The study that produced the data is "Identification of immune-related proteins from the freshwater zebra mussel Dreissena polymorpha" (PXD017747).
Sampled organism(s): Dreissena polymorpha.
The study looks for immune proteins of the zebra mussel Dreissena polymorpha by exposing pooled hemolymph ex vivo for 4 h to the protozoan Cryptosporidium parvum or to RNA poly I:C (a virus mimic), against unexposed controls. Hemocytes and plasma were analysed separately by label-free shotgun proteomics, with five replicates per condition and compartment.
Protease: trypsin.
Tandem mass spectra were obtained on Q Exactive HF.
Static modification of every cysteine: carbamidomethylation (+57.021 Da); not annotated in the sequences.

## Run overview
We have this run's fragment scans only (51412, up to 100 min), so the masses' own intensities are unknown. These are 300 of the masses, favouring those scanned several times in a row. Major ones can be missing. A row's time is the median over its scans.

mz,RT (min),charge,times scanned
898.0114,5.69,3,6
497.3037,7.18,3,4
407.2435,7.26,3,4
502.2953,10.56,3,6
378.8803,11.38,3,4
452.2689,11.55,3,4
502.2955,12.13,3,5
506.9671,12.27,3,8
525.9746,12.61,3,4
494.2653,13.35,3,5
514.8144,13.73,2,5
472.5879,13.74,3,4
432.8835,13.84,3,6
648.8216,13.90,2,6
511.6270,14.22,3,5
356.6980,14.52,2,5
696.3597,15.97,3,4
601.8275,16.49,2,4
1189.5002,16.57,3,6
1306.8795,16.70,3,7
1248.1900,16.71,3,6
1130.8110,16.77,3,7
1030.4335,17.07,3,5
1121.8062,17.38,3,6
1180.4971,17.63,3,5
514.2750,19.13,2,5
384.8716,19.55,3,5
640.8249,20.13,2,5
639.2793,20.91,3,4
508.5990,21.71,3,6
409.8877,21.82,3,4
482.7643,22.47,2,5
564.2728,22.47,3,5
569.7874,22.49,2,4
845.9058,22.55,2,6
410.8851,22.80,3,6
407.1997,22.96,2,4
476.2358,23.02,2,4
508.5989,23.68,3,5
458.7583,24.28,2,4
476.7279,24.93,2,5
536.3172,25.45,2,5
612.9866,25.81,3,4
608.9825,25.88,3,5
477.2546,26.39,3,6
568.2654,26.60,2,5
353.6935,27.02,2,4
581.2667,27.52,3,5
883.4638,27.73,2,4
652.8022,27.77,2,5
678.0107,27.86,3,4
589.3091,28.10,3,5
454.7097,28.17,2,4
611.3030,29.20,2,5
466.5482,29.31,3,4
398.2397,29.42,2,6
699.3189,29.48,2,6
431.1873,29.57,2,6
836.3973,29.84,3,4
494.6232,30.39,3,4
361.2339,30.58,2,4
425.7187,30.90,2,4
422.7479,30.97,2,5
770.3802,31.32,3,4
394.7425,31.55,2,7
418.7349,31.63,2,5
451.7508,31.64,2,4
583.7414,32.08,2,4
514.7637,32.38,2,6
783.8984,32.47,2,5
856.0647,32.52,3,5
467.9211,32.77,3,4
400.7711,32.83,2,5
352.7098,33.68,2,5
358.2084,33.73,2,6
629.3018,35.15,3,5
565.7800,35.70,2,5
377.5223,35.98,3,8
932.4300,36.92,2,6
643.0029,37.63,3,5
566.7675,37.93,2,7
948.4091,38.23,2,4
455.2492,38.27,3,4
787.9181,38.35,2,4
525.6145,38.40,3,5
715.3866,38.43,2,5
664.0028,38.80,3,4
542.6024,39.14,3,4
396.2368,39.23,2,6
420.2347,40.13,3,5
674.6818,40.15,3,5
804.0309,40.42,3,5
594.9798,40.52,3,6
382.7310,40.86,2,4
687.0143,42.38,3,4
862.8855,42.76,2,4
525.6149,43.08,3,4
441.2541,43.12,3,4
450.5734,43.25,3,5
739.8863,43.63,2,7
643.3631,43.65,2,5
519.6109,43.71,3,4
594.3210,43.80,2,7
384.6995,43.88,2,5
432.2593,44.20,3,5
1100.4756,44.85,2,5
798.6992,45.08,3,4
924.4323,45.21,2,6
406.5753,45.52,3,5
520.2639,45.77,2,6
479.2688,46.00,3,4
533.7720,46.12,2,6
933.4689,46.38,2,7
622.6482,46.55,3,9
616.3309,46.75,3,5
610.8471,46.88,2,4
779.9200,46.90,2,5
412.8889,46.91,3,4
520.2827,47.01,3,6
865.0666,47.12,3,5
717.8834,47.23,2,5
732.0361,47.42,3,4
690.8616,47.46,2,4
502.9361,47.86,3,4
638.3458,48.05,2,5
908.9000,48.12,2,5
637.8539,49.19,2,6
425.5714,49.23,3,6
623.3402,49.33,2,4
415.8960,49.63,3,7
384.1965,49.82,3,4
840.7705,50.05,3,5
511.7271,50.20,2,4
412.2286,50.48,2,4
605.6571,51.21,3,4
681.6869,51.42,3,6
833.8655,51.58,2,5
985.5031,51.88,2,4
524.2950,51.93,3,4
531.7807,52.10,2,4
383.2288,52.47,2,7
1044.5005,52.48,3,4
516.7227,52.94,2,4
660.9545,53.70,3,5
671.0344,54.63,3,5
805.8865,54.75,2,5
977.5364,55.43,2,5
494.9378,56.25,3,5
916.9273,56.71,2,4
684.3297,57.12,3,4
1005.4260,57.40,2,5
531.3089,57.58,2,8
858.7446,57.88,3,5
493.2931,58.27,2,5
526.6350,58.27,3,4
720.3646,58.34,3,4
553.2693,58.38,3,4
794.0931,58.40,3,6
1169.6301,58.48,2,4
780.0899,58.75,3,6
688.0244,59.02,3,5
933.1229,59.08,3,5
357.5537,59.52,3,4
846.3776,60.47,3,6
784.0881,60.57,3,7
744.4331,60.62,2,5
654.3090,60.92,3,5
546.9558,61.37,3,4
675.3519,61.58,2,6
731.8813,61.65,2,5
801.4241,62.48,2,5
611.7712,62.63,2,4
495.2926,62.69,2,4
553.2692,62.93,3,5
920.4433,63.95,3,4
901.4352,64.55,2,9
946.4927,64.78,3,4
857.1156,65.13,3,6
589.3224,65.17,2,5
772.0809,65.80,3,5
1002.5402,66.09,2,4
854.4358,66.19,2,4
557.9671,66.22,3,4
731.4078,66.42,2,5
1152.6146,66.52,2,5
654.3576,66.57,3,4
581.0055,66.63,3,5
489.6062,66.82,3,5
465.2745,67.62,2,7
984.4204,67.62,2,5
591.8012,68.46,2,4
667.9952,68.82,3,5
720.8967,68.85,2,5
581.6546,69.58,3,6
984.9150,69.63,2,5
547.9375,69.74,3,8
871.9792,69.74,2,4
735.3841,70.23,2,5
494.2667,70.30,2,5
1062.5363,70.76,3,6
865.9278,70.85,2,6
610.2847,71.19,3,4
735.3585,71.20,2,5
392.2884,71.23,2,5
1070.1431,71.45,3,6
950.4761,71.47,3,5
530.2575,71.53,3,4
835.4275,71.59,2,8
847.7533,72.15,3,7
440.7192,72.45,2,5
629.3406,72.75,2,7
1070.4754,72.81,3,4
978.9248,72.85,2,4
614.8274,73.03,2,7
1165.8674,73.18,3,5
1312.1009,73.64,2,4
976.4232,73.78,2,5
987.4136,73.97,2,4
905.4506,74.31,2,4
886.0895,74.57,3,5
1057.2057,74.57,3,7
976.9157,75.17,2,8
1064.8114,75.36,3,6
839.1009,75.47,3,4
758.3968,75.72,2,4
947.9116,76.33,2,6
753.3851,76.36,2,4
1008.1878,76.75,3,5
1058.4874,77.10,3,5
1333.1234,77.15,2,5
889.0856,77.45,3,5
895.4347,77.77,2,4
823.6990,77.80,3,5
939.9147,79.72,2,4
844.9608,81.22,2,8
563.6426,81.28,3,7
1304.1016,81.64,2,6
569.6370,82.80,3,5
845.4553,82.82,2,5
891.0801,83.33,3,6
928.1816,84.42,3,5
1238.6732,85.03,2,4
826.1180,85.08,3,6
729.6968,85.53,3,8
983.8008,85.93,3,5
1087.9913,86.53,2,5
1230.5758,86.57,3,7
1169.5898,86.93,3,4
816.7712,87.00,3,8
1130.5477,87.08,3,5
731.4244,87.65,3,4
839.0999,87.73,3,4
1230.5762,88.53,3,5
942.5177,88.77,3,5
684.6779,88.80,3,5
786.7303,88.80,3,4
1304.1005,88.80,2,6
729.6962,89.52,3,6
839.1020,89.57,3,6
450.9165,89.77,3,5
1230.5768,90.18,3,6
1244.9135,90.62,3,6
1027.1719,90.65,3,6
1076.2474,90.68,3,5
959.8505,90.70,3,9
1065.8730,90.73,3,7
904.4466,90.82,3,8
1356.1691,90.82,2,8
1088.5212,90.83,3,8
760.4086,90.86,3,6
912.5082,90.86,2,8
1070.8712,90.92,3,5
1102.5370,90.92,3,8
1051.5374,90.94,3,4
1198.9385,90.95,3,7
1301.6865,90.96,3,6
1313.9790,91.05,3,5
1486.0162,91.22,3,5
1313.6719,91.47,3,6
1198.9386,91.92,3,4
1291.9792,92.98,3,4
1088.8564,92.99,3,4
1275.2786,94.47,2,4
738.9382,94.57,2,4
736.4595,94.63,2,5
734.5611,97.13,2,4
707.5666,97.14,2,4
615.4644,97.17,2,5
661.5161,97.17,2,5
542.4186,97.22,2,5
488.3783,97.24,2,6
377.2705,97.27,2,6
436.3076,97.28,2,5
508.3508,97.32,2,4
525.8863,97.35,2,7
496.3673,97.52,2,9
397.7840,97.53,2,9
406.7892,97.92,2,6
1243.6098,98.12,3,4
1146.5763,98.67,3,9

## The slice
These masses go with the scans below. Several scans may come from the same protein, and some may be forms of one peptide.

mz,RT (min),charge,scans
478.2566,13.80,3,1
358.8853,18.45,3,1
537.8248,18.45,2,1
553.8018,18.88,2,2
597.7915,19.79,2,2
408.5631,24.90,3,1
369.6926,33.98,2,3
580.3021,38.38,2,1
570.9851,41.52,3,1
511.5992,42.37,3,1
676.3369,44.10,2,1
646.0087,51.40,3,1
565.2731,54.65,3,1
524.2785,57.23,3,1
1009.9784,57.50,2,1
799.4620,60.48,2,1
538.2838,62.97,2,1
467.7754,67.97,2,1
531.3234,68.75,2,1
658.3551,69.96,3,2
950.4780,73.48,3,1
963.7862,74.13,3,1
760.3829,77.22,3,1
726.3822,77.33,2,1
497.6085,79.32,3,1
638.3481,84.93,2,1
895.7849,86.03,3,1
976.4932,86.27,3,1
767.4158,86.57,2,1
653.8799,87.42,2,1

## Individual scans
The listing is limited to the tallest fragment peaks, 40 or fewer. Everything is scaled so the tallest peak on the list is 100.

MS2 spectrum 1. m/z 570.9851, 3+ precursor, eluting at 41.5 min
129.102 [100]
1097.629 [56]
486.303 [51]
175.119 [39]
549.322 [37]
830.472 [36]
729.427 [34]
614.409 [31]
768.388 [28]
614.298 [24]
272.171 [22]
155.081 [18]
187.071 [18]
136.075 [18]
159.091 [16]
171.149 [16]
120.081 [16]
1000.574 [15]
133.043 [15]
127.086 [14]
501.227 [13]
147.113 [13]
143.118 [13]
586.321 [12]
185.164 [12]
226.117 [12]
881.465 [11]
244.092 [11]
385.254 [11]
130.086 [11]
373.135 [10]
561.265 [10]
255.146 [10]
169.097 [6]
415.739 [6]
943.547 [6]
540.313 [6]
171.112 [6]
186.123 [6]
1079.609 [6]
Best hit: KGEGEIPGLTDKTIPR, probability 99%
Peak identities:
  1097.629 y10+
  486.303 y4+
  175.119 y1+
  549.322 y10++
  830.472 y7+
  729.427 y6+
  768.388 b8+
  272.171 y2+
  155.081 internal-PG
  187.071 internal-GE
  1000.574 y9+
  127.086 internal-PG-CO
  501.227 b5+
  143.118 internal-GL-CO
  881.465 b9+
  244.092 internal-GEG
  385.254 y3+
  373.135 internal-GEGE
  255.146 y2-NH3+
  169.097 b2-NH3+
  415.739 y7++
  943.547 y8+
  540.313 y10-H2O++
  171.112 internal-GL
  186.123 b2+
  1079.609 y10-H2O+

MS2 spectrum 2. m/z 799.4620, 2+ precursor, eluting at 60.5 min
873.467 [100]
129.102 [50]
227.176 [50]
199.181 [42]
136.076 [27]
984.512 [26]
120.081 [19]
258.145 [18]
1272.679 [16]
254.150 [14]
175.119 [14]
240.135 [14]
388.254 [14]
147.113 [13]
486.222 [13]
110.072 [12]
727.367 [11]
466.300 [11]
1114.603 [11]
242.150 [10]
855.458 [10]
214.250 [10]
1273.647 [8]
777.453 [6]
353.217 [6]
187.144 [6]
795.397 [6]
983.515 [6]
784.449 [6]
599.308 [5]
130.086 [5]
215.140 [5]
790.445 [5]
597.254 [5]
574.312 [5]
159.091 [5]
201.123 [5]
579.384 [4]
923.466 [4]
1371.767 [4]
Best hit: LLVGTLQPTTGELQK, probability 99%
Peak identities:
  873.467 y8+
  129.102 y1-H2O+
  227.176 b2+
  199.181 a2+
  984.512 y9-NH3+
  258.145 y2-NH3+
  1272.679 y12+
  388.254 y3+
  147.113 y1+
  486.222 internal-PTTGE
  466.300 b5-H2O+
  1114.603 y10+
  242.150 internal-LQ
  855.458 y8-H2O+
  187.144 internal-TL-CO
  983.515 y9-H2O+
  130.086 y1-NH3+
  215.140 internal-TL
  790.445 p-H2O++
  574.312 y5+
  579.384 b6-H2O+
  1371.767 y13+

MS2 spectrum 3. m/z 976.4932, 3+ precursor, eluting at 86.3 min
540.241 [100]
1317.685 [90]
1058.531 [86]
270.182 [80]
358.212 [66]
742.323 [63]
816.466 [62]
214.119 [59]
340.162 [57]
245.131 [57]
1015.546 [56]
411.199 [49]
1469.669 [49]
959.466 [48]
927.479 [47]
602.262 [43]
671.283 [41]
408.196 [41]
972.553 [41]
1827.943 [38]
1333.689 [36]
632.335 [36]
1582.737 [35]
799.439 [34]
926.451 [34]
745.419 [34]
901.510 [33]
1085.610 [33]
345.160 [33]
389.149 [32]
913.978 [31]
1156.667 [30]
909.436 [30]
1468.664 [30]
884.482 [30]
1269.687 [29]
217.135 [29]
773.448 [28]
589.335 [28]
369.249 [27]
Best hit: no reliable match

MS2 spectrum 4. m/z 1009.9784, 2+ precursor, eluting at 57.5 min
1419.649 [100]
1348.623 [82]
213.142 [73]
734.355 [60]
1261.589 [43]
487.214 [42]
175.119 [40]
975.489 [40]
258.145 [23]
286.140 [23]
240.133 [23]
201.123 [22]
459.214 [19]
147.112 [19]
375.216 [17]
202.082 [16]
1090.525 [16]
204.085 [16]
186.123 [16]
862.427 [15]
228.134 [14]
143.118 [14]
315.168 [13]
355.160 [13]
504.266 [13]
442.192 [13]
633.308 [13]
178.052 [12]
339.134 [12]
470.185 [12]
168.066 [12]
Best hit: DGINSLASGNDLQTEEVEK, probability 99%
Peak identities:
  1419.649 y13+
  1348.623 y12+
  734.355 y6+
  1261.589 y11+
  487.214 b5+
  975.489 y8+
  258.145 a3+
  286.140 b3+
  201.123 internal-SL
  147.112 y1+
  202.082 internal-NS
  1090.525 y9+
  228.134 internal-IN
  315.168 internal-INS
  504.266 y4+
  633.308 y5+
  470.185 b5-NH3+

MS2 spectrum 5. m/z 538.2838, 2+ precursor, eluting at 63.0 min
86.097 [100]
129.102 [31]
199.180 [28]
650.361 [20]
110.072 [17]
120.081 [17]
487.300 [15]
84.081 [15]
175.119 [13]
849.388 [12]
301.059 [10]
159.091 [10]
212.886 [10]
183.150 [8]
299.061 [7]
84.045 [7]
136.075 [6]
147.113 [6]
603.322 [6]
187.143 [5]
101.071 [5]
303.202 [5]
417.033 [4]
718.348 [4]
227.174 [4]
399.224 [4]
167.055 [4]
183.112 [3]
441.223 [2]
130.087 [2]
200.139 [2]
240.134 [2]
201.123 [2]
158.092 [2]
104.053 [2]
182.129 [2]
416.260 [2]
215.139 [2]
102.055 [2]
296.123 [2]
Best hit: LIMDWNGVK, probability 99%
Peak identities:
  86.097 imm L/I
  129.102 y1-H2O+
  199.180 a2+
  84.081 imm K-NH3
  849.388 y7+
  159.091 imm W
  147.113 y1+
  603.322 y5+
  303.202 y3+
  718.348 y6+
  227.174 b2+
  130.087 y1-NH3+
  104.053 imm M

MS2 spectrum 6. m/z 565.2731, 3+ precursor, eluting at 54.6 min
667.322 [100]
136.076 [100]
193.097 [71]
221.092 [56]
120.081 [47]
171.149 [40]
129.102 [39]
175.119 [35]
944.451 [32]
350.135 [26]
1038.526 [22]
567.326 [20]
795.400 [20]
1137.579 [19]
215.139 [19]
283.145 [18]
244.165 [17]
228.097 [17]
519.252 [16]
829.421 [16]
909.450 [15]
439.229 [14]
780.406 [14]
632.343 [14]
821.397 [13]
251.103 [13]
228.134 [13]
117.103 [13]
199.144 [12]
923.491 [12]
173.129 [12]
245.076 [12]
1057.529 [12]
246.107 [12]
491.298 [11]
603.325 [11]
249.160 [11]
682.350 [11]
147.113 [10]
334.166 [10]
Best hit: VQEDYLDFDKTYR with an M+2 precursor, probability 99%
Peak identities:
  136.076 imm Y
  120.081 imm F
  175.119 y1+
  944.451 y7+
  567.326 y4+
  829.421 y6+
  439.229 y3+
  228.134 b2+
  1057.529 y8+
  682.350 y5+

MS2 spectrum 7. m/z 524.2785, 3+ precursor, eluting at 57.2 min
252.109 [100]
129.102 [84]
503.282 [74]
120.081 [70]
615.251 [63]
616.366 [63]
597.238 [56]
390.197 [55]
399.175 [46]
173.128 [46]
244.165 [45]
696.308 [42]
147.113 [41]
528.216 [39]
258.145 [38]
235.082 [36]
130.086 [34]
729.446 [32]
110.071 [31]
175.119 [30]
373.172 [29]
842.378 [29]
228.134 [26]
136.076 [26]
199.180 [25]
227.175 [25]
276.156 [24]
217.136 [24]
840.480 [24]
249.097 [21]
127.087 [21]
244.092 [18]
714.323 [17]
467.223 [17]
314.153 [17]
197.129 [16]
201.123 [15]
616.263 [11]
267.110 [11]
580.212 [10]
Best hit: NHFESVQILLNEK, probability 99%
Peak identities:
  252.109 b2+
  129.102 y1-H2O+
  503.282 y4+
  120.081 imm F
  615.251 b5+
  616.366 y5+
  597.238 b5-H2O+
  390.197 y3+
  399.175 b3+
  696.308 b6-H2O+
  147.113 y1+
  528.216 b4+
  258.145 y2-H2O+
  235.082 b2-NH3+
  130.086 y1-NH3+
  729.446 y6+
  110.071 imm H
  373.172 y3-NH3+
  842.378 b7+
  228.134 internal-VQ
  199.180 internal-IL-CO
  227.175 internal-IL
  276.156 y2+
  840.480 y7-NH3+
  244.092 internal-NE
  714.323 b6+

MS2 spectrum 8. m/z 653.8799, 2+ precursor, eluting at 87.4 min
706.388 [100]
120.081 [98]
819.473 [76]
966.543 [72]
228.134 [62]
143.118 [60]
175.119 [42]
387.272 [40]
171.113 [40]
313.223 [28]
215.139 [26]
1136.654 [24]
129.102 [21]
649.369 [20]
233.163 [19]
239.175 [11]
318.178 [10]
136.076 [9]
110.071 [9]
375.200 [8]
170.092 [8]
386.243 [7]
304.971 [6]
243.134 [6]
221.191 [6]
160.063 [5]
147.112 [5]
Best hit: GLGLFLGFDLVR, probability 99%
Peak identities:
  706.388 y6+
  120.081 imm F
  819.473 y7+
  966.543 y8+
  228.134 b3+
  143.118 a2+
  175.119 y1+
  387.272 y3+
  171.113 b2+
  1136.654 y10+
  649.369 y5+

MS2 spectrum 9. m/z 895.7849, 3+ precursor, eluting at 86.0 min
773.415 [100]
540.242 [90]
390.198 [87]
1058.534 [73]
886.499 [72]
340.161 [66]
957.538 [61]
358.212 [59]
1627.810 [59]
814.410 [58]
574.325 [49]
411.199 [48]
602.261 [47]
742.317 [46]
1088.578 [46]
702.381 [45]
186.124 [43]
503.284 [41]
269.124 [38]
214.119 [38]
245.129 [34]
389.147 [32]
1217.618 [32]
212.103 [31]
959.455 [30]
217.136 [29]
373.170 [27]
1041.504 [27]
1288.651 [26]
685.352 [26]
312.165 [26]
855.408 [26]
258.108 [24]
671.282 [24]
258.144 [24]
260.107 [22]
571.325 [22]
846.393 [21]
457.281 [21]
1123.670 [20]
Best hit: NVMQEPFLVPGGGAAEMALAQALNEK, probability 99%
Peak identities:
  773.415 y7+
  390.198 y3+
  1058.534 b9+
  886.499 y8+
  340.161 internal-PGGGA
  957.538 y9+
  358.212 internal-PFL
  1627.810 y17+
  814.410 y17++
  574.325 y5+
  411.199 internal-PGGGAA
  602.261 b5+
  1088.578 y10+
  702.381 y6+
  186.124 a2+
  503.284 y4+
  269.124 internal-PGGG
  214.119 b2+
  245.129 internal-PF
  389.147 internal-MQE
  1217.618 y11+
  212.103 internal-PGG
  217.136 internal-PF-CO
  373.170 y3-NH3+
  1041.504 b9-NH3+
  1288.651 y12+
  685.352 y6-NH3+
  258.108 internal-QE
  258.144 y2-H2O+
  260.107 internal-MQ
  457.281 internal-PFLV

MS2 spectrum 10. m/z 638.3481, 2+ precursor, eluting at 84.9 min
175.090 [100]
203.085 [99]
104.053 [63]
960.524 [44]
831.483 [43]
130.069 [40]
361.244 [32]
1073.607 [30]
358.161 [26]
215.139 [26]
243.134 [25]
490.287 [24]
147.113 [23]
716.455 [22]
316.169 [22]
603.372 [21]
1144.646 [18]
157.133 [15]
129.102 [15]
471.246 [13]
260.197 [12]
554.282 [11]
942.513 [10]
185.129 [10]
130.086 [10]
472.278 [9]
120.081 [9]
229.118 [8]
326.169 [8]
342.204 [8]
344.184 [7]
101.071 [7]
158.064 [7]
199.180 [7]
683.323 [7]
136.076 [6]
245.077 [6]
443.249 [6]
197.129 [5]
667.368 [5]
Best hit: MALEDLLETLK, probability 99%
Peak identities:
  175.090 a2+
  203.085 b2+
  104.053 imm M
  960.524 y8+
  831.483 y7+
  361.244 y3+
  1073.607 y9+
  358.161 internal-LED
  215.139 internal-TL
  243.134 internal-LE
  490.287 y4+
  147.113 y1+
  716.455 y6+
  316.169 b3+
  603.372 y5+
  1144.646 y10+
  157.133 internal-AL-CO
  129.102 y1-H2O+
  471.246 internal-LEDL
  260.197 y2+
  942.513 y8-H2O+
  185.129 internal-AL
  130.086 y1-NH3+
  472.278 y4-H2O+
  229.118 internal-DL
  326.169 internal-LET-H2O
  342.204 internal-DLL
  344.184 internal-LET
  245.077 internal-ED
  197.129 internal-TL-H2O

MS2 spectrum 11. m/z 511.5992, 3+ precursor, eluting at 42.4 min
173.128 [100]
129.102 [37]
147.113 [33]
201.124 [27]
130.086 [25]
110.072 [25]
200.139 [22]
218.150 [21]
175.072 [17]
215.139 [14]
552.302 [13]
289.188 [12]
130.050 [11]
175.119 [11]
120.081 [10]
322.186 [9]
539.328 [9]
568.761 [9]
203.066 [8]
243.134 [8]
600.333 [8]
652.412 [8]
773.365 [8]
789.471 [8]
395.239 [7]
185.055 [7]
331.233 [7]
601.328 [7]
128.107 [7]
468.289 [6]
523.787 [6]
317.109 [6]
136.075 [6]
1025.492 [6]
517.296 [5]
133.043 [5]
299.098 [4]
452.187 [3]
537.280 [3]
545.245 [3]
Best hit: DSNIGDAAHLAHLAK, probability 99%
Peak identities:
  129.102 y1-H2O+
  147.113 y1+
  201.124 y2-NH3+
  130.086 y1-NH3+
  110.072 imm H
  200.139 y2-H2O+
  218.150 y2+
  175.072 a2+
  552.302 y11++
  322.186 internal-AHL
  539.328 y5+
  203.066 b2+
  600.333 y12-NH3++
  652.412 y6+
  789.471 y7+
  395.239 y7++
  185.055 b2-H2O+
  331.233 y3+
  468.289 y4+
  523.787 y10++
  317.109 b3+
  299.098 b3-H2O+

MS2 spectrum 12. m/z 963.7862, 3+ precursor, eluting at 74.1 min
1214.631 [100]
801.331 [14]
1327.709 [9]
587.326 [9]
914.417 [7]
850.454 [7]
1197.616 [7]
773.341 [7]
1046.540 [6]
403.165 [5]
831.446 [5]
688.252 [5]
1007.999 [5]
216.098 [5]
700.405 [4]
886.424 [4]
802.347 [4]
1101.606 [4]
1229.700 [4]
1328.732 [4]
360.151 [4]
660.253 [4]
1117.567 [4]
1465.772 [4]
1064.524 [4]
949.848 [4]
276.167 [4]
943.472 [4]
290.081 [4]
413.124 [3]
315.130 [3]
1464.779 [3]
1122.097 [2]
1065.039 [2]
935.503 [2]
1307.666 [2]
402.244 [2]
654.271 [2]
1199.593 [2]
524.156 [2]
Best hit: GSNTCELIFQDCHIPASQMLGQINR, probability 99%
Peak identities:
  1214.631 y11+
  1327.709 y12+
  587.326 y5+
  1197.616 y11-NH3+
  1046.540 y9+
  403.165 internal-CEL
  831.446 y7+
  1007.999 y17++
  216.098 internal-NT
  700.405 y6+
  360.151 b4+
  1117.567 y10+
  1465.772 y13+ M+1
  1064.524 y18++
  290.081 internal-CE
  413.124 internal-DCH
  1464.779 y13+
  402.244 y3+

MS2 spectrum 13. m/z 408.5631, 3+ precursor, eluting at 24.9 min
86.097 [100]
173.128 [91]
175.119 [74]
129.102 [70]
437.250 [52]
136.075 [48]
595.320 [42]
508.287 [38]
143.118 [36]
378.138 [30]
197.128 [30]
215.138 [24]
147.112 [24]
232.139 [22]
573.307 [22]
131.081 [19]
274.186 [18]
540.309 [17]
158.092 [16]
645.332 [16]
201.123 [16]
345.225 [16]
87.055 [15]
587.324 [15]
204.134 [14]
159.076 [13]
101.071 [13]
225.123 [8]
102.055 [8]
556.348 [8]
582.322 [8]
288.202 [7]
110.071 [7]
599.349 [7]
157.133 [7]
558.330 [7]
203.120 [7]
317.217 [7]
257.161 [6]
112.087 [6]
Best hit: KLTGGTASAYVR, probability 99%
Peak identities:
  86.097 imm L/I
  175.119 y1+
  437.250 y3+
  136.075 imm Y
  595.320 y5+
  508.287 y4+
  197.128 internal-LT-H2O
  215.138 internal-LT
  131.081 internal-TG-CO
  274.186 y2+
  540.309 b6-H2O+
  158.092 y1-NH3+
  159.076 internal-TG
  257.161 y2-NH3+
  112.087 imm R-NH3

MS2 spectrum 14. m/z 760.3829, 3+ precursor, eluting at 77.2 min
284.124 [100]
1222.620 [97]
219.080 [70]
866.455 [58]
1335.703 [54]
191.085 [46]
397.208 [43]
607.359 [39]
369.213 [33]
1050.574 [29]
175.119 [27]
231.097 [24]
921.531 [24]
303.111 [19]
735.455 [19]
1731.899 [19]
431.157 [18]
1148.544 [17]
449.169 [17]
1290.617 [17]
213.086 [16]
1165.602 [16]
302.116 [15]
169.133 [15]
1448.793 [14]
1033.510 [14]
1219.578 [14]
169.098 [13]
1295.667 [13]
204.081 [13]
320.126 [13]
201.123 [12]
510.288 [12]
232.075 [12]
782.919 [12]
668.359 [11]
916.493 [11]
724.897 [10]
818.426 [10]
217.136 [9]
Best hit: M[Oxidation]ATEVPADILGDEWKGYVLR, probability 99%
Peak identities:
  284.124 internal-PAD
  1222.620 y10+
  219.080 b2+
  866.455 y15++
  1335.703 y11+
  191.085 a2+
  397.208 internal-EVPA
  607.359 y5+
  1050.574 y8+
  175.119 y1+
  231.097 internal-TE
  921.531 y7+
  735.455 y6+
  1731.899 y15+
  431.157 b4-H2O+
  449.169 b4+
  213.086 internal-TE-H2O
  1165.602 y9+
  302.116 b3-H2O+
  1448.793 y12+
  169.098 internal-PA
  320.126 b3+
  668.359 y11++
  724.897 y12++

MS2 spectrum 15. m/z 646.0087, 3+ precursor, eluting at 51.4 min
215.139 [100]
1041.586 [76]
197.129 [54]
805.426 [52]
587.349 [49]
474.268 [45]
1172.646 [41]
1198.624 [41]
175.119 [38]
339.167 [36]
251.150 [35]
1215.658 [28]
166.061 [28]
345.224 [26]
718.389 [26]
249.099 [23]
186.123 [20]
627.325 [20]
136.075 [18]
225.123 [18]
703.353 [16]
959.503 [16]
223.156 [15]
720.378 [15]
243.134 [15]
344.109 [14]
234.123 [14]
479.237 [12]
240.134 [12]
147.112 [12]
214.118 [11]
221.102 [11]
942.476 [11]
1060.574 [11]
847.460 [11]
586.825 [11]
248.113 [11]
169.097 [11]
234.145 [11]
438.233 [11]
Best hit: EINVQHPAAK[Carbamyl]SMIEVAR, probability 90%
Peak identities:
  215.139 a2+
  805.426 y7+
  587.349 y5+
  474.268 y4+
  1198.624 y11-NH3+
  175.119 y1+
  339.167 b3-H2O+
  1215.658 y11+
  345.224 y3+
  718.389 y6+
  186.123 internal-NV-CO
  225.123 b2-H2O+
  703.353 b6-H2O+
  959.503 y8-NH3+
  243.134 b2+
  479.237 internal-NVQH
  240.134 internal-PAA
  214.118 internal-NV
  942.476 b9-H2O+
  169.097 internal-PA
  438.233 b4-H2O+

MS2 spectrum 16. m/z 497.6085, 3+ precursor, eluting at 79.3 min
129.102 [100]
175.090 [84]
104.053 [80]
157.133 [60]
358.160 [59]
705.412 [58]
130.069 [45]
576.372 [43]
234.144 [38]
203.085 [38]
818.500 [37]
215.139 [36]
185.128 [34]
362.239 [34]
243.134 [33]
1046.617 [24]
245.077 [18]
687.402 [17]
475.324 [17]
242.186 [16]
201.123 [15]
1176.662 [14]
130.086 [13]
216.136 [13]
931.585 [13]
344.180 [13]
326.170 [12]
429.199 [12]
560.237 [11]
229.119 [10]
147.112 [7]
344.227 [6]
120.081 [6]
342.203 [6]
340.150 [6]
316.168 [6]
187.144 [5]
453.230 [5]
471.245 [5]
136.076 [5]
Compared with scan 10, the neutral mass is about 215.12 Da heavier. Shared peaks include scan 10's b2+, b3+ and y1+. Moved by the same mass: scan 10's y2+ to 475.324 (y4+ here), y3+ to 576.372 (y5+ here), y4+ to 705.412 (y6+ here), y5+ to 818.500 (y7+ here), y6+ to 931.585 (y8+ here).
Best hit: MALEDLLETLKSK, probability 99%
Peak identities:
  129.102 y1-H2O+
  175.090 a2+
  104.053 imm M
  157.133 internal-AL-CO
  358.160 internal-LED
  705.412 y6+
  576.372 y5+
  234.144 y2+
  203.085 b2+
  818.500 y7+
  215.139 internal-TL
  185.128 internal-AL
  362.239 y3+
  243.134 internal-LE
  1046.617 y9+
  245.077 internal-ED
  687.402 y6-H2O+
  475.324 y4+
  242.186 internal-LK
  201.123 internal-DL-CO
  130.086 y1-NH3+
  216.136 y2-H2O+
  931.585 y8+
  344.180 internal-LET
  326.170 internal-LET-H2O
  429.199 internal-ALED
  560.237 b5+
  229.119 internal-DL
  147.112 y1+
  344.227 y3-H2O+
  342.203 internal-DLL
  340.150 internal-LED-H2O
  316.168 b3+
  187.144 internal-TL-CO
  471.245 internal-LEDL

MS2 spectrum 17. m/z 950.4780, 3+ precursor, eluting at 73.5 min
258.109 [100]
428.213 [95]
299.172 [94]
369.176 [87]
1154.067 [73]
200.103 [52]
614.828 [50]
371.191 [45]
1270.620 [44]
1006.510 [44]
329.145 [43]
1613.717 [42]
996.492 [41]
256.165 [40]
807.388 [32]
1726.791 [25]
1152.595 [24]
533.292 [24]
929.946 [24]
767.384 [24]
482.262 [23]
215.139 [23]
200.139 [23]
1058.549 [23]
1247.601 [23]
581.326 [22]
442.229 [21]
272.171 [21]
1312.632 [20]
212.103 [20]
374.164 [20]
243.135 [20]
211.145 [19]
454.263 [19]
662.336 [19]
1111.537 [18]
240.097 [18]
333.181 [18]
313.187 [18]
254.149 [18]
Best hit: VAQEIPGVDIVLGGHDHDYGIETVEGK with an M+2 precursor, probability 90%
Peak identities:
  428.213 b4+
  299.172 b3+
  369.176 internal-PGVD
  1154.067 y22++
  371.191 internal-QEI
  329.145 internal-AQE
  1613.717 y15+
  1726.791 y16+
  533.292 y5+
  482.262 internal-PGVDI
  1247.601 y11+
  581.326 internal-PGVDIV
  442.229 internal-AQEI
  662.336 y6+
  333.181 y3+
  254.149 internal-PGV

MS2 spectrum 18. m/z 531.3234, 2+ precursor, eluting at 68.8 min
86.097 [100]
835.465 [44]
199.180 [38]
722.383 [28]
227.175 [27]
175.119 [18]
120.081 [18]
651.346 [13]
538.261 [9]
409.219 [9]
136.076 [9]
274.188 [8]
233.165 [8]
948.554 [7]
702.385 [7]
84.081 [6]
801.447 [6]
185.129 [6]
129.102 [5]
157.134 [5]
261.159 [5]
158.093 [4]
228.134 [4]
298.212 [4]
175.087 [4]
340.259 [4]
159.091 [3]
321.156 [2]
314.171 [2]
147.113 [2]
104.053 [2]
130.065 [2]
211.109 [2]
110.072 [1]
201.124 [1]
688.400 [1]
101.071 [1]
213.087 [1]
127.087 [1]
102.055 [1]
Best hit: ILLALEAYR, probability 99%
Peak identities:
  86.097 imm L/I
  835.465 y7+
  199.180 a2+
  722.383 y6+
  227.175 b2+
  175.119 y1+
  651.346 y5+
  538.261 y4+
  409.219 y3+
  136.076 imm Y
  948.554 y8+
  185.129 internal-LA
  157.134 internal-LA-CO
  158.093 y1-NH3+
  298.212 internal-LLA
  340.259 b3+
  321.156 y2-NH3+
  314.171 internal-ALE
  102.055 imm E

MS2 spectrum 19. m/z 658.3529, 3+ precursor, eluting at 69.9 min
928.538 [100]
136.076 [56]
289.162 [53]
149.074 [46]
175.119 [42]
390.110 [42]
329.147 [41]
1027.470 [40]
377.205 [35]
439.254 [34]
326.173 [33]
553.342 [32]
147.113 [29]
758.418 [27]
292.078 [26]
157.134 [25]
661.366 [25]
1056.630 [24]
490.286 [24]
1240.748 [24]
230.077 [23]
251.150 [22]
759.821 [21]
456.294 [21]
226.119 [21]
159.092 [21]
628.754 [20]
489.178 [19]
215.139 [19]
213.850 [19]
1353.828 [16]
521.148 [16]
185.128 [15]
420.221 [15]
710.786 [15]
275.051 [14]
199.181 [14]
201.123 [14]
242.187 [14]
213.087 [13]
Best hit: MCNDVIALKPDLIITEK, probability 99%
Peak identities:
  928.538 y8+
  390.110 internal-CND
  329.147 internal-NDV
  377.205 y3+
  439.254 internal-PDLI
  326.173 internal-PDL
  147.113 y1+
  292.078 b2+
  1056.630 y9+
  490.286 y4+
  1240.748 y11+
  489.178 internal-CNDV
  1353.828 y12+
  521.148 b4+

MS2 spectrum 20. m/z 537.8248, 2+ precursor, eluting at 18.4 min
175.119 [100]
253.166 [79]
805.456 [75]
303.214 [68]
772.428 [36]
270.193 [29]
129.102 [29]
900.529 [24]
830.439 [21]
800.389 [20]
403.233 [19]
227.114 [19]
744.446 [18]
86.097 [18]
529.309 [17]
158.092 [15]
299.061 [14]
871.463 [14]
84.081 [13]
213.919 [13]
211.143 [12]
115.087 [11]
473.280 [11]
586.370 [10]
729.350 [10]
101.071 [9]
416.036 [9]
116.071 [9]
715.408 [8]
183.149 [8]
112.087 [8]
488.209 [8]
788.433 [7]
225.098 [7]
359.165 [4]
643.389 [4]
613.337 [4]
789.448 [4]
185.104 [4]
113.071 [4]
Best hit: LRPLYEKR, probability 99%
Peak identities:
  175.119 y1+
  253.166 b2-NH3+
  805.456 y6+
  303.214 y2+
  772.428 b6+
  270.193 b2+
  900.529 b7+
  403.233 y6++
  86.097 imm L/I
  529.309 p-NH3++
  158.092 y1-NH3+
  84.081 imm K-NH3
  211.143 internal-PL
  183.149 internal-PL-CO
  112.087 imm R-NH3
  788.433 y6-NH3+
  643.389 b5+

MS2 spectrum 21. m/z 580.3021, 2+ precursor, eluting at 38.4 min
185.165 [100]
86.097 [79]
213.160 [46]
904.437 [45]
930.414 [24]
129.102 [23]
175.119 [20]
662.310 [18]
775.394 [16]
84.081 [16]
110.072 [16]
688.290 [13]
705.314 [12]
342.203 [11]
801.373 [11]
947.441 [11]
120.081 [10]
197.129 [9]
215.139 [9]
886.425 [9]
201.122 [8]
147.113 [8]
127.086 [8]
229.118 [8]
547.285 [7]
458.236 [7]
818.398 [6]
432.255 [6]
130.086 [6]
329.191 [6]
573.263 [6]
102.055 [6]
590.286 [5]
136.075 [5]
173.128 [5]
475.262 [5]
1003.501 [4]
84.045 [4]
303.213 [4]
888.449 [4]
Best hit: LVEIDDEK[Carbamyl]R, probability 75%
Peak identities:
  185.165 a2+
  86.097 imm L/I
  213.160 b2+
  930.414 y7-NH3+
  175.119 y1+
  688.290 y5-NH3+
  705.314 y5+
  342.203 b3+
  801.373 y6-NH3+
  947.441 y7+
  201.122 internal-VE-CO
  229.118 internal-VE
  458.236 y3-NH3+
  818.398 y6+
  329.191 y2-NH3+
  573.263 y4-NH3+
  102.055 imm E
  590.286 y4+
  475.262 y3+
  84.045 imm E-H2O

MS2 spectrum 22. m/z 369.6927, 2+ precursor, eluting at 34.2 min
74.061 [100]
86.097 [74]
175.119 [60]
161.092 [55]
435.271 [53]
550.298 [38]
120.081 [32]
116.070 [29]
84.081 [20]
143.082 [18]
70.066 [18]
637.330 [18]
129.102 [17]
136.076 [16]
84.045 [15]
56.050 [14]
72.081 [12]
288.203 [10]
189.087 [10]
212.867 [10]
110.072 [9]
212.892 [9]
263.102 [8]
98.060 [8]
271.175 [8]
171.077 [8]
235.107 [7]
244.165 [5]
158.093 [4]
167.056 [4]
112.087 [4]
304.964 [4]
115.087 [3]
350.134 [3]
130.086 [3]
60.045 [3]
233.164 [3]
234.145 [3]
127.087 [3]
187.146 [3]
Best hit: no peptide assigned

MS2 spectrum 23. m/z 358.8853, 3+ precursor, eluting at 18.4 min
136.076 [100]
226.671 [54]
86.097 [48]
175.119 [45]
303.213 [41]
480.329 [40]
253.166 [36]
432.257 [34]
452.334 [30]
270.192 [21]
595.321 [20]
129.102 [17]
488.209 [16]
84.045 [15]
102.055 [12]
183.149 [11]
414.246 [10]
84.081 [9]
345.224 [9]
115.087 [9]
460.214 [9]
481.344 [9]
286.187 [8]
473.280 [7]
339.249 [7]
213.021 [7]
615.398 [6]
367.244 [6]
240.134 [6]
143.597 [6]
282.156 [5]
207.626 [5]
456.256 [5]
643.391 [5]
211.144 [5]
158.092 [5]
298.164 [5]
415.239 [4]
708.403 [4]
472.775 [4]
Same neutral mass as scan 20, at another charge and at about the same time. Shared peaks include that scan's b2+, b5+, y1+ and y2+.
Best hit: LRPLYEKR, probability 99%
Peak identities:
  136.076 imm Y
  86.097 imm L/I
  175.119 y1+
  303.213 y2+
  480.329 b4+
  253.166 b2-NH3+
  432.257 y3+
  452.334 a4+
  270.192 b2+
  595.321 y4+
  84.045 imm E-H2O
  102.055 imm E
  183.149 internal-PL-CO
  414.246 y3-H2O+
  84.081 imm K-NH3
  286.187 y2-NH3+
  339.249 a3+
  615.398 a5+
  367.244 b3+
  143.597 y2-NH3++
  207.626 y3-H2O++
  643.391 b5+
  211.144 internal-PL
  158.092 y1-NH3+
  298.164 y4++
  708.403 y5+

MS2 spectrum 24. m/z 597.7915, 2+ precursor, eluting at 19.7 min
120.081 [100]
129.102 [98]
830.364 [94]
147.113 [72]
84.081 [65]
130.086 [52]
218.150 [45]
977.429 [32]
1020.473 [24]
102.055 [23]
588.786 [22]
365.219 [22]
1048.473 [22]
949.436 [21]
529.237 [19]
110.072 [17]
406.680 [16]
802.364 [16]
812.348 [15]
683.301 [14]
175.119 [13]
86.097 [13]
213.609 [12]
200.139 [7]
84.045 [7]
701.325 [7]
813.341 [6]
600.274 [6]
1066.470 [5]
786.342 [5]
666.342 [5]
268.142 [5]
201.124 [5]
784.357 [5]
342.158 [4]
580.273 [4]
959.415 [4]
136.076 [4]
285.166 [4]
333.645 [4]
Best hit: QREDATEFAK, probability 99%
Peak identities:
  120.081 imm F
  129.102 y1-H2O+
  830.364 b7+
  147.113 y1+
  84.081 imm K-NH3
  130.086 y1-NH3+
  218.150 y2+
  977.429 b8+
  1020.473 a9+
  102.055 imm E
  588.786 p-H2O++
  365.219 y3+
  1048.473 b9+
  949.436 a8+
  529.237 b4+
  406.680 b7-H2O++
  812.348 b7-H2O+
  200.139 y2-H2O+
  84.045 imm E-H2O
  701.325 b6+
  813.341 b7-NH3+
  600.274 b5+
  666.342 y6+
  268.142 b2-NH3+
  201.124 y2-NH3+
  342.158 b6-H2O++
  959.415 b8-H2O+
  285.166 b2+

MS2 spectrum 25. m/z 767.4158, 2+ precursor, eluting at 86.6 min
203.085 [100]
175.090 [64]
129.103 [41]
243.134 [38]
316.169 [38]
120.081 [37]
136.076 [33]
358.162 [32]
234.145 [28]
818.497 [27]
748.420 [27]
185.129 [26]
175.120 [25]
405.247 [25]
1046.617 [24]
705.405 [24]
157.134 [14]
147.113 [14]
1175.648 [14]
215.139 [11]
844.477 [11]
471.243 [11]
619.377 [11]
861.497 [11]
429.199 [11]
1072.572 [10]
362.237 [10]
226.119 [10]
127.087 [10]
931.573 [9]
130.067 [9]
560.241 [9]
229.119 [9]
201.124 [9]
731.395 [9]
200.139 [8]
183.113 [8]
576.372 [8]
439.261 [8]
Against scan 16, the neutral mass is about 43.01 Da heavier. Recurring here: that scan's b2+, b3+, b5+, y1+ and y2+. Moved by the same mass: scan 16's y3+ to 405.247, y5+ to 619.377, y6+ to 748.420, y7+ to 861.497.
Best hit: MALEDLLETLK[Carbamyl]SK, probability 50%
Peak identities:
  203.085 b2+
  175.090 a2+
  129.103 y1-H2O+
  243.134 internal-LE
  316.169 b3+
  358.162 internal-LED
  234.145 y2+
  748.420 y6+
  185.129 internal-AL
  405.247 y3+
  157.134 internal-AL-CO
  147.113 y1+
  215.139 internal-TL
  844.477 y7-NH3+
  471.243 internal-LEDL
  619.377 y5+
  861.497 y7+
  429.199 internal-ALED
  560.241 b5+
  229.119 internal-DL
  201.124 internal-DL-CO
  731.395 y6-NH3+

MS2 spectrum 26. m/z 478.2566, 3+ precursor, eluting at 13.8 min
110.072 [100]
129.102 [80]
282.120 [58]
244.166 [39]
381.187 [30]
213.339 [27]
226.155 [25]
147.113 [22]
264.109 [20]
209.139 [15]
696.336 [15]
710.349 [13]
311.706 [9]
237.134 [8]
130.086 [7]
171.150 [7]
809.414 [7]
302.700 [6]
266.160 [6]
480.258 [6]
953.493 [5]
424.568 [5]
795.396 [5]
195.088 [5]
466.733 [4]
Best hit: SGHVVSEDHKLPK, probability 99%
Peak identities:
  110.072 imm H
  129.102 y1-H2O+
  282.120 b3+
  244.166 y2+
  381.187 b4+
  226.155 y2-H2O+
  147.113 y1+
  264.109 b3-H2O+
  209.139 internal-HV-CO
  696.336 b7+
  311.706 y5++
  237.134 internal-HV
  130.086 y1-NH3+
  266.160 internal-HK
  480.258 b5+
  953.493 y8+
  195.088 internal-GH

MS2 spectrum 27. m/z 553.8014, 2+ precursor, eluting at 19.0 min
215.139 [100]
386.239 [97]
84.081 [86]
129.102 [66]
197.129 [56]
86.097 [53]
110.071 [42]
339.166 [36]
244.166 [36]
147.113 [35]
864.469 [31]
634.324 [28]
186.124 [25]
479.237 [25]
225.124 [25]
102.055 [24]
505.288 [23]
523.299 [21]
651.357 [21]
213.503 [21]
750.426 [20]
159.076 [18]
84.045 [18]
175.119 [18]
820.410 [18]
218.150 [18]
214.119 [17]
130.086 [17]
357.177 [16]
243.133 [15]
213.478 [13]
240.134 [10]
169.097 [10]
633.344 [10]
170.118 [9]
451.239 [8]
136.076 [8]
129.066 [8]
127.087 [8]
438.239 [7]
Best hit: EINVQHPAAK, probability 99%
Peak identities:
  215.139 a2+
  386.239 y4+
  84.081 imm K-NH3
  129.102 y1-H2O+
  86.097 imm L/I
  110.071 imm H
  339.166 b3-H2O+
  147.113 y1+
  864.469 y8+
  634.324 y6-NH3+
  186.124 internal-NV-CO
  479.237 internal-NVQH
  225.124 b2-H2O+
  102.055 a1+
  523.299 y5+
  651.357 y6+
  750.426 y7+
  84.045 imm E-H2O
  218.150 y2+
  214.119 internal-NV
  130.086 y1-NH3+
  357.177 b3+
  243.133 b2+
  240.134 internal-PAA
  169.097 internal-PA
  438.239 b4-H2O+

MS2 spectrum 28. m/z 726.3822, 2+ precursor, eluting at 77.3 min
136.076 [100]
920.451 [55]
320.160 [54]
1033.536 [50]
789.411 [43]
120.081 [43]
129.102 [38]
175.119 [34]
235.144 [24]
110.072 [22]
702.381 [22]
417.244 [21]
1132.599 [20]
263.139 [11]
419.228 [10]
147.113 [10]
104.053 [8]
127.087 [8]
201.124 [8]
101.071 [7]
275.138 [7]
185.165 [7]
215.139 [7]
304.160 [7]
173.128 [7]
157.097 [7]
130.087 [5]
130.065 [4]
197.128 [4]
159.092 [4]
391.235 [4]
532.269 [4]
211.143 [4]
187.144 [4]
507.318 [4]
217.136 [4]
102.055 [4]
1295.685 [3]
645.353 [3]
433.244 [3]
Best hit: GVYVLMSGLDIER, probability 99%
Peak identities:
  136.076 imm Y
  920.451 y8+
  320.160 b3+
  1033.536 y9+
  789.411 y7+
  129.102 a2+
  175.119 y1+
  235.144 internal-VY-CO
  702.381 y6+
  417.244 y3+
  1132.599 y10+
  263.139 internal-VY
  419.228 b4+
  104.053 imm M
  304.160 y2+
  157.097 b2+
  391.235 a4+
  532.269 y4+
  102.055 imm E
  1295.685 y11+
  645.353 y5+

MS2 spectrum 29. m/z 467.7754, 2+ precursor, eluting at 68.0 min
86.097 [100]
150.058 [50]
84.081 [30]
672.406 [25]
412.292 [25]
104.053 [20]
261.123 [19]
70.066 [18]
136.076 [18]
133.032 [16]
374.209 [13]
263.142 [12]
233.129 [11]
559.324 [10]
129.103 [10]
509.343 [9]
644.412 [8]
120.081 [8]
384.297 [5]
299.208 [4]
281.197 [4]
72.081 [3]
Best hit: KAVIPYLM, probability 99%
Peak identities:
  86.097 imm L/I
  150.058 y1+
  84.081 imm K-NH3
  672.406 b6+
  412.292 b4+
  104.053 imm M
  261.123 internal-PY
  70.066 imm P
  136.076 imm Y
  374.209 internal-IPY
  263.142 y2+
  233.129 internal-PY-CO
  509.343 b5+
  644.412 a6+
  384.297 a4+
  299.208 b3+
  281.197 b3-H2O+
  72.081 imm V

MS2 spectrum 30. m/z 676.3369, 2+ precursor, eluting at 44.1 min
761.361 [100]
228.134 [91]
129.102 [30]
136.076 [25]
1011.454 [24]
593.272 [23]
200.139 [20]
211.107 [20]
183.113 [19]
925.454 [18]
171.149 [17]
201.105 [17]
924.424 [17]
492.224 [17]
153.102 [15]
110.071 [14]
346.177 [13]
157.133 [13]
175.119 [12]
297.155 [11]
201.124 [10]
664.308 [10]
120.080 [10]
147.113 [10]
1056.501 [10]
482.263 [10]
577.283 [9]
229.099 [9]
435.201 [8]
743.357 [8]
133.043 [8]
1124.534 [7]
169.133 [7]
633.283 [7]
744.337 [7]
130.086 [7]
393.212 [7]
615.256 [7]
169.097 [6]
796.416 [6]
Best hit: LNISYPATGCQK, probability 99%
Peak identities:
  761.361 y7+
  228.134 b2+
  129.102 y1-H2O+
  136.076 imm Y
  1011.454 y9+
  593.272 y5+
  200.139 a2+
  211.107 b2-NH3+
  183.113 internal-IS-H2O
  924.424 y8+
  492.224 y4+
  201.124 internal-IS
  664.308 y6+
  147.113 y1+
  435.201 y3+
  743.357 y7-H2O+
  133.043 imm C(cam)
  1124.534 y10+
  744.337 y7-NH3+
  130.086 y1-NH3+
  615.256 internal-PATGCQ
  169.097 internal-PA

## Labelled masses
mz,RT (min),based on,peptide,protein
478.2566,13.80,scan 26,SGHVVSEDHKLPK,Polyprenal reductase (A0A9D4J4Q0)
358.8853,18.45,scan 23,LRPLYEKR,40S ribosomal protein S6 (A0A9D4KD07)
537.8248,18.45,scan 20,LRPLYEKR,40S ribosomal protein S6 (A0A9D4KD07)
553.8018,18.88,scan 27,EINVQHPAAK,T-complex protein 1 subunit gamma (A0A9D4K767)
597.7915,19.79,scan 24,QREDATEFAK,40S ribosomal protein S6 (A0A9D4KD07)
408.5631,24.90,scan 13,KLTGGTASAYVR,Uncharacterized protein (A0A9D4EDT3)
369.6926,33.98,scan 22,unlabelled,-
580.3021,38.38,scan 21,LVEIDDEK[Carbamyl]R (uncertain),"40S ribosomal protein S6 (A0A9D4KD07), if the peptide is right"
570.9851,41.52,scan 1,KGEGEIPGLTDKTIPR,40S ribosomal protein S6 (A0A9D4KD07)
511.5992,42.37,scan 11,DSNIGDAAHLAHLAK,Uncharacterized protein (A0A9D4EDT3)
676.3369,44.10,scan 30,LNISYPATGCQK,40S ribosomal protein S6 (A0A9D4KD07)
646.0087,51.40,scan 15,EINVQHPAAK[Carbamyl]SMIEVAR,T-complex protein 1 subunit gamma (A0A9D4K767)
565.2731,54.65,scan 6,VQEDYLDFDKTYR with an M+2 precursor,Uncharacterized protein (A0A9D4EDT3)
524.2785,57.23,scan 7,NHFESVQILLNEK,Uncharacterized protein (A0A9D4EDT3)
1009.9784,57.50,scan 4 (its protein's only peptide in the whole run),DGINSLASGNDLQTEEVEK,RH2 domain-containing protein (A0A9D4QJM4) (rests on one peptide)
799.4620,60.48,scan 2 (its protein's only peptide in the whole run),LLVGTLQPTTGELQK,ATP-binding cassette sub-family F member 1 (A0A9D4FCQ6) (rests on one peptide)
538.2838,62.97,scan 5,LIMDWNGVK,Uncharacterized protein (A0A9D4EDT3)
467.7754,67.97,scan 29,KAVIPYLM,Polyprenal reductase (A0A9D4J4Q0)
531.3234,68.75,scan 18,ILLALEAYR,TROVE domain-containing protein (A0A9D4LG75)
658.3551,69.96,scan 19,MCNDVIALKPDLIITEK,T-complex protein 1 subunit gamma (A0A9D4K767)
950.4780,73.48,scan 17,VAQEIPGVDIVLGGHDHDYGIETVEGK with an M+2 precursor,Uncharacterized protein (A0A9D4EDT3)
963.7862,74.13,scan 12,GSNTCELIFQDCHIPASQMLGQINR,Uncharacterized protein (A0A9D4LRV9)
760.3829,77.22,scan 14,M[Oxidation]ATEVPADILGDEWKGYVLR,40S ribosomal protein S6 (A0A9D4KD07)
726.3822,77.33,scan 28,GVYVLMSGLDIER,Uncharacterized protein (A0A9D4LRV9)
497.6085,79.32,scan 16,MALEDLLETLKSK,T-complex protein 1 subunit gamma (A0A9D4K767)
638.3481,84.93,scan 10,MALEDLLETLK,T-complex protein 1 subunit gamma (A0A9D4K767)
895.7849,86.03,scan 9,NVMQEPFLVPGGGAAEMALAQALNEK,T-complex protein 1 subunit gamma (A0A9D4K767)
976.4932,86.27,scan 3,unlabelled,-
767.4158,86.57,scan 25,MALEDLLETLK[Carbamyl]SK (uncertain),"T-complex protein 1 subunit gamma (A0A9D4K767), if the peptide is right"
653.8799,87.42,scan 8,GLGLFLGFDLVR,Uncharacterized protein (A0A9D4LRV9)

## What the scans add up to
- Scans 1, 14, 20, 23, 24 and 30: 5 peptides of 40S ribosomal protein S6 (DPMN_110450, A0A9D4KD07). These scans cover residues 3-14, 24-51, 116-131 and 203-212 of its 247 residues. Scan 21 may belong here too.
- Scans 5, 6, 7, 11, 13 and 17: 6 peptides of Uncharacterized protein (DPMN_177718, A0A9D4EDT3). These scans cover residues 125-133, 194-220, 408-420, 458-470, 595-609 and 624-635 of its 724 residues.
- Scans 8, 12 and 28: 3 peptides of Uncharacterized protein (DPMN_024711, A0A9D4LRV9). These scans cover residues 365-376 and 691-728 of its 764 residues.
- Scans 9, 10, 15, 16, 19 and 27: 6 peptides of T-complex protein 1 subunit gamma (DPMN_107594, A0A9D4K767). These scans cover residues 68-84, 127-139, 278-294 and 400-425 of its 554 residues. Scan 25 may belong here too.
- Scans 26 and 29: 2 peptides of Polyprenal reductase (DPMN_149451, A0A9D4J4Q0). These scans cover residues 245-257 and 324-331 of its 331 residues.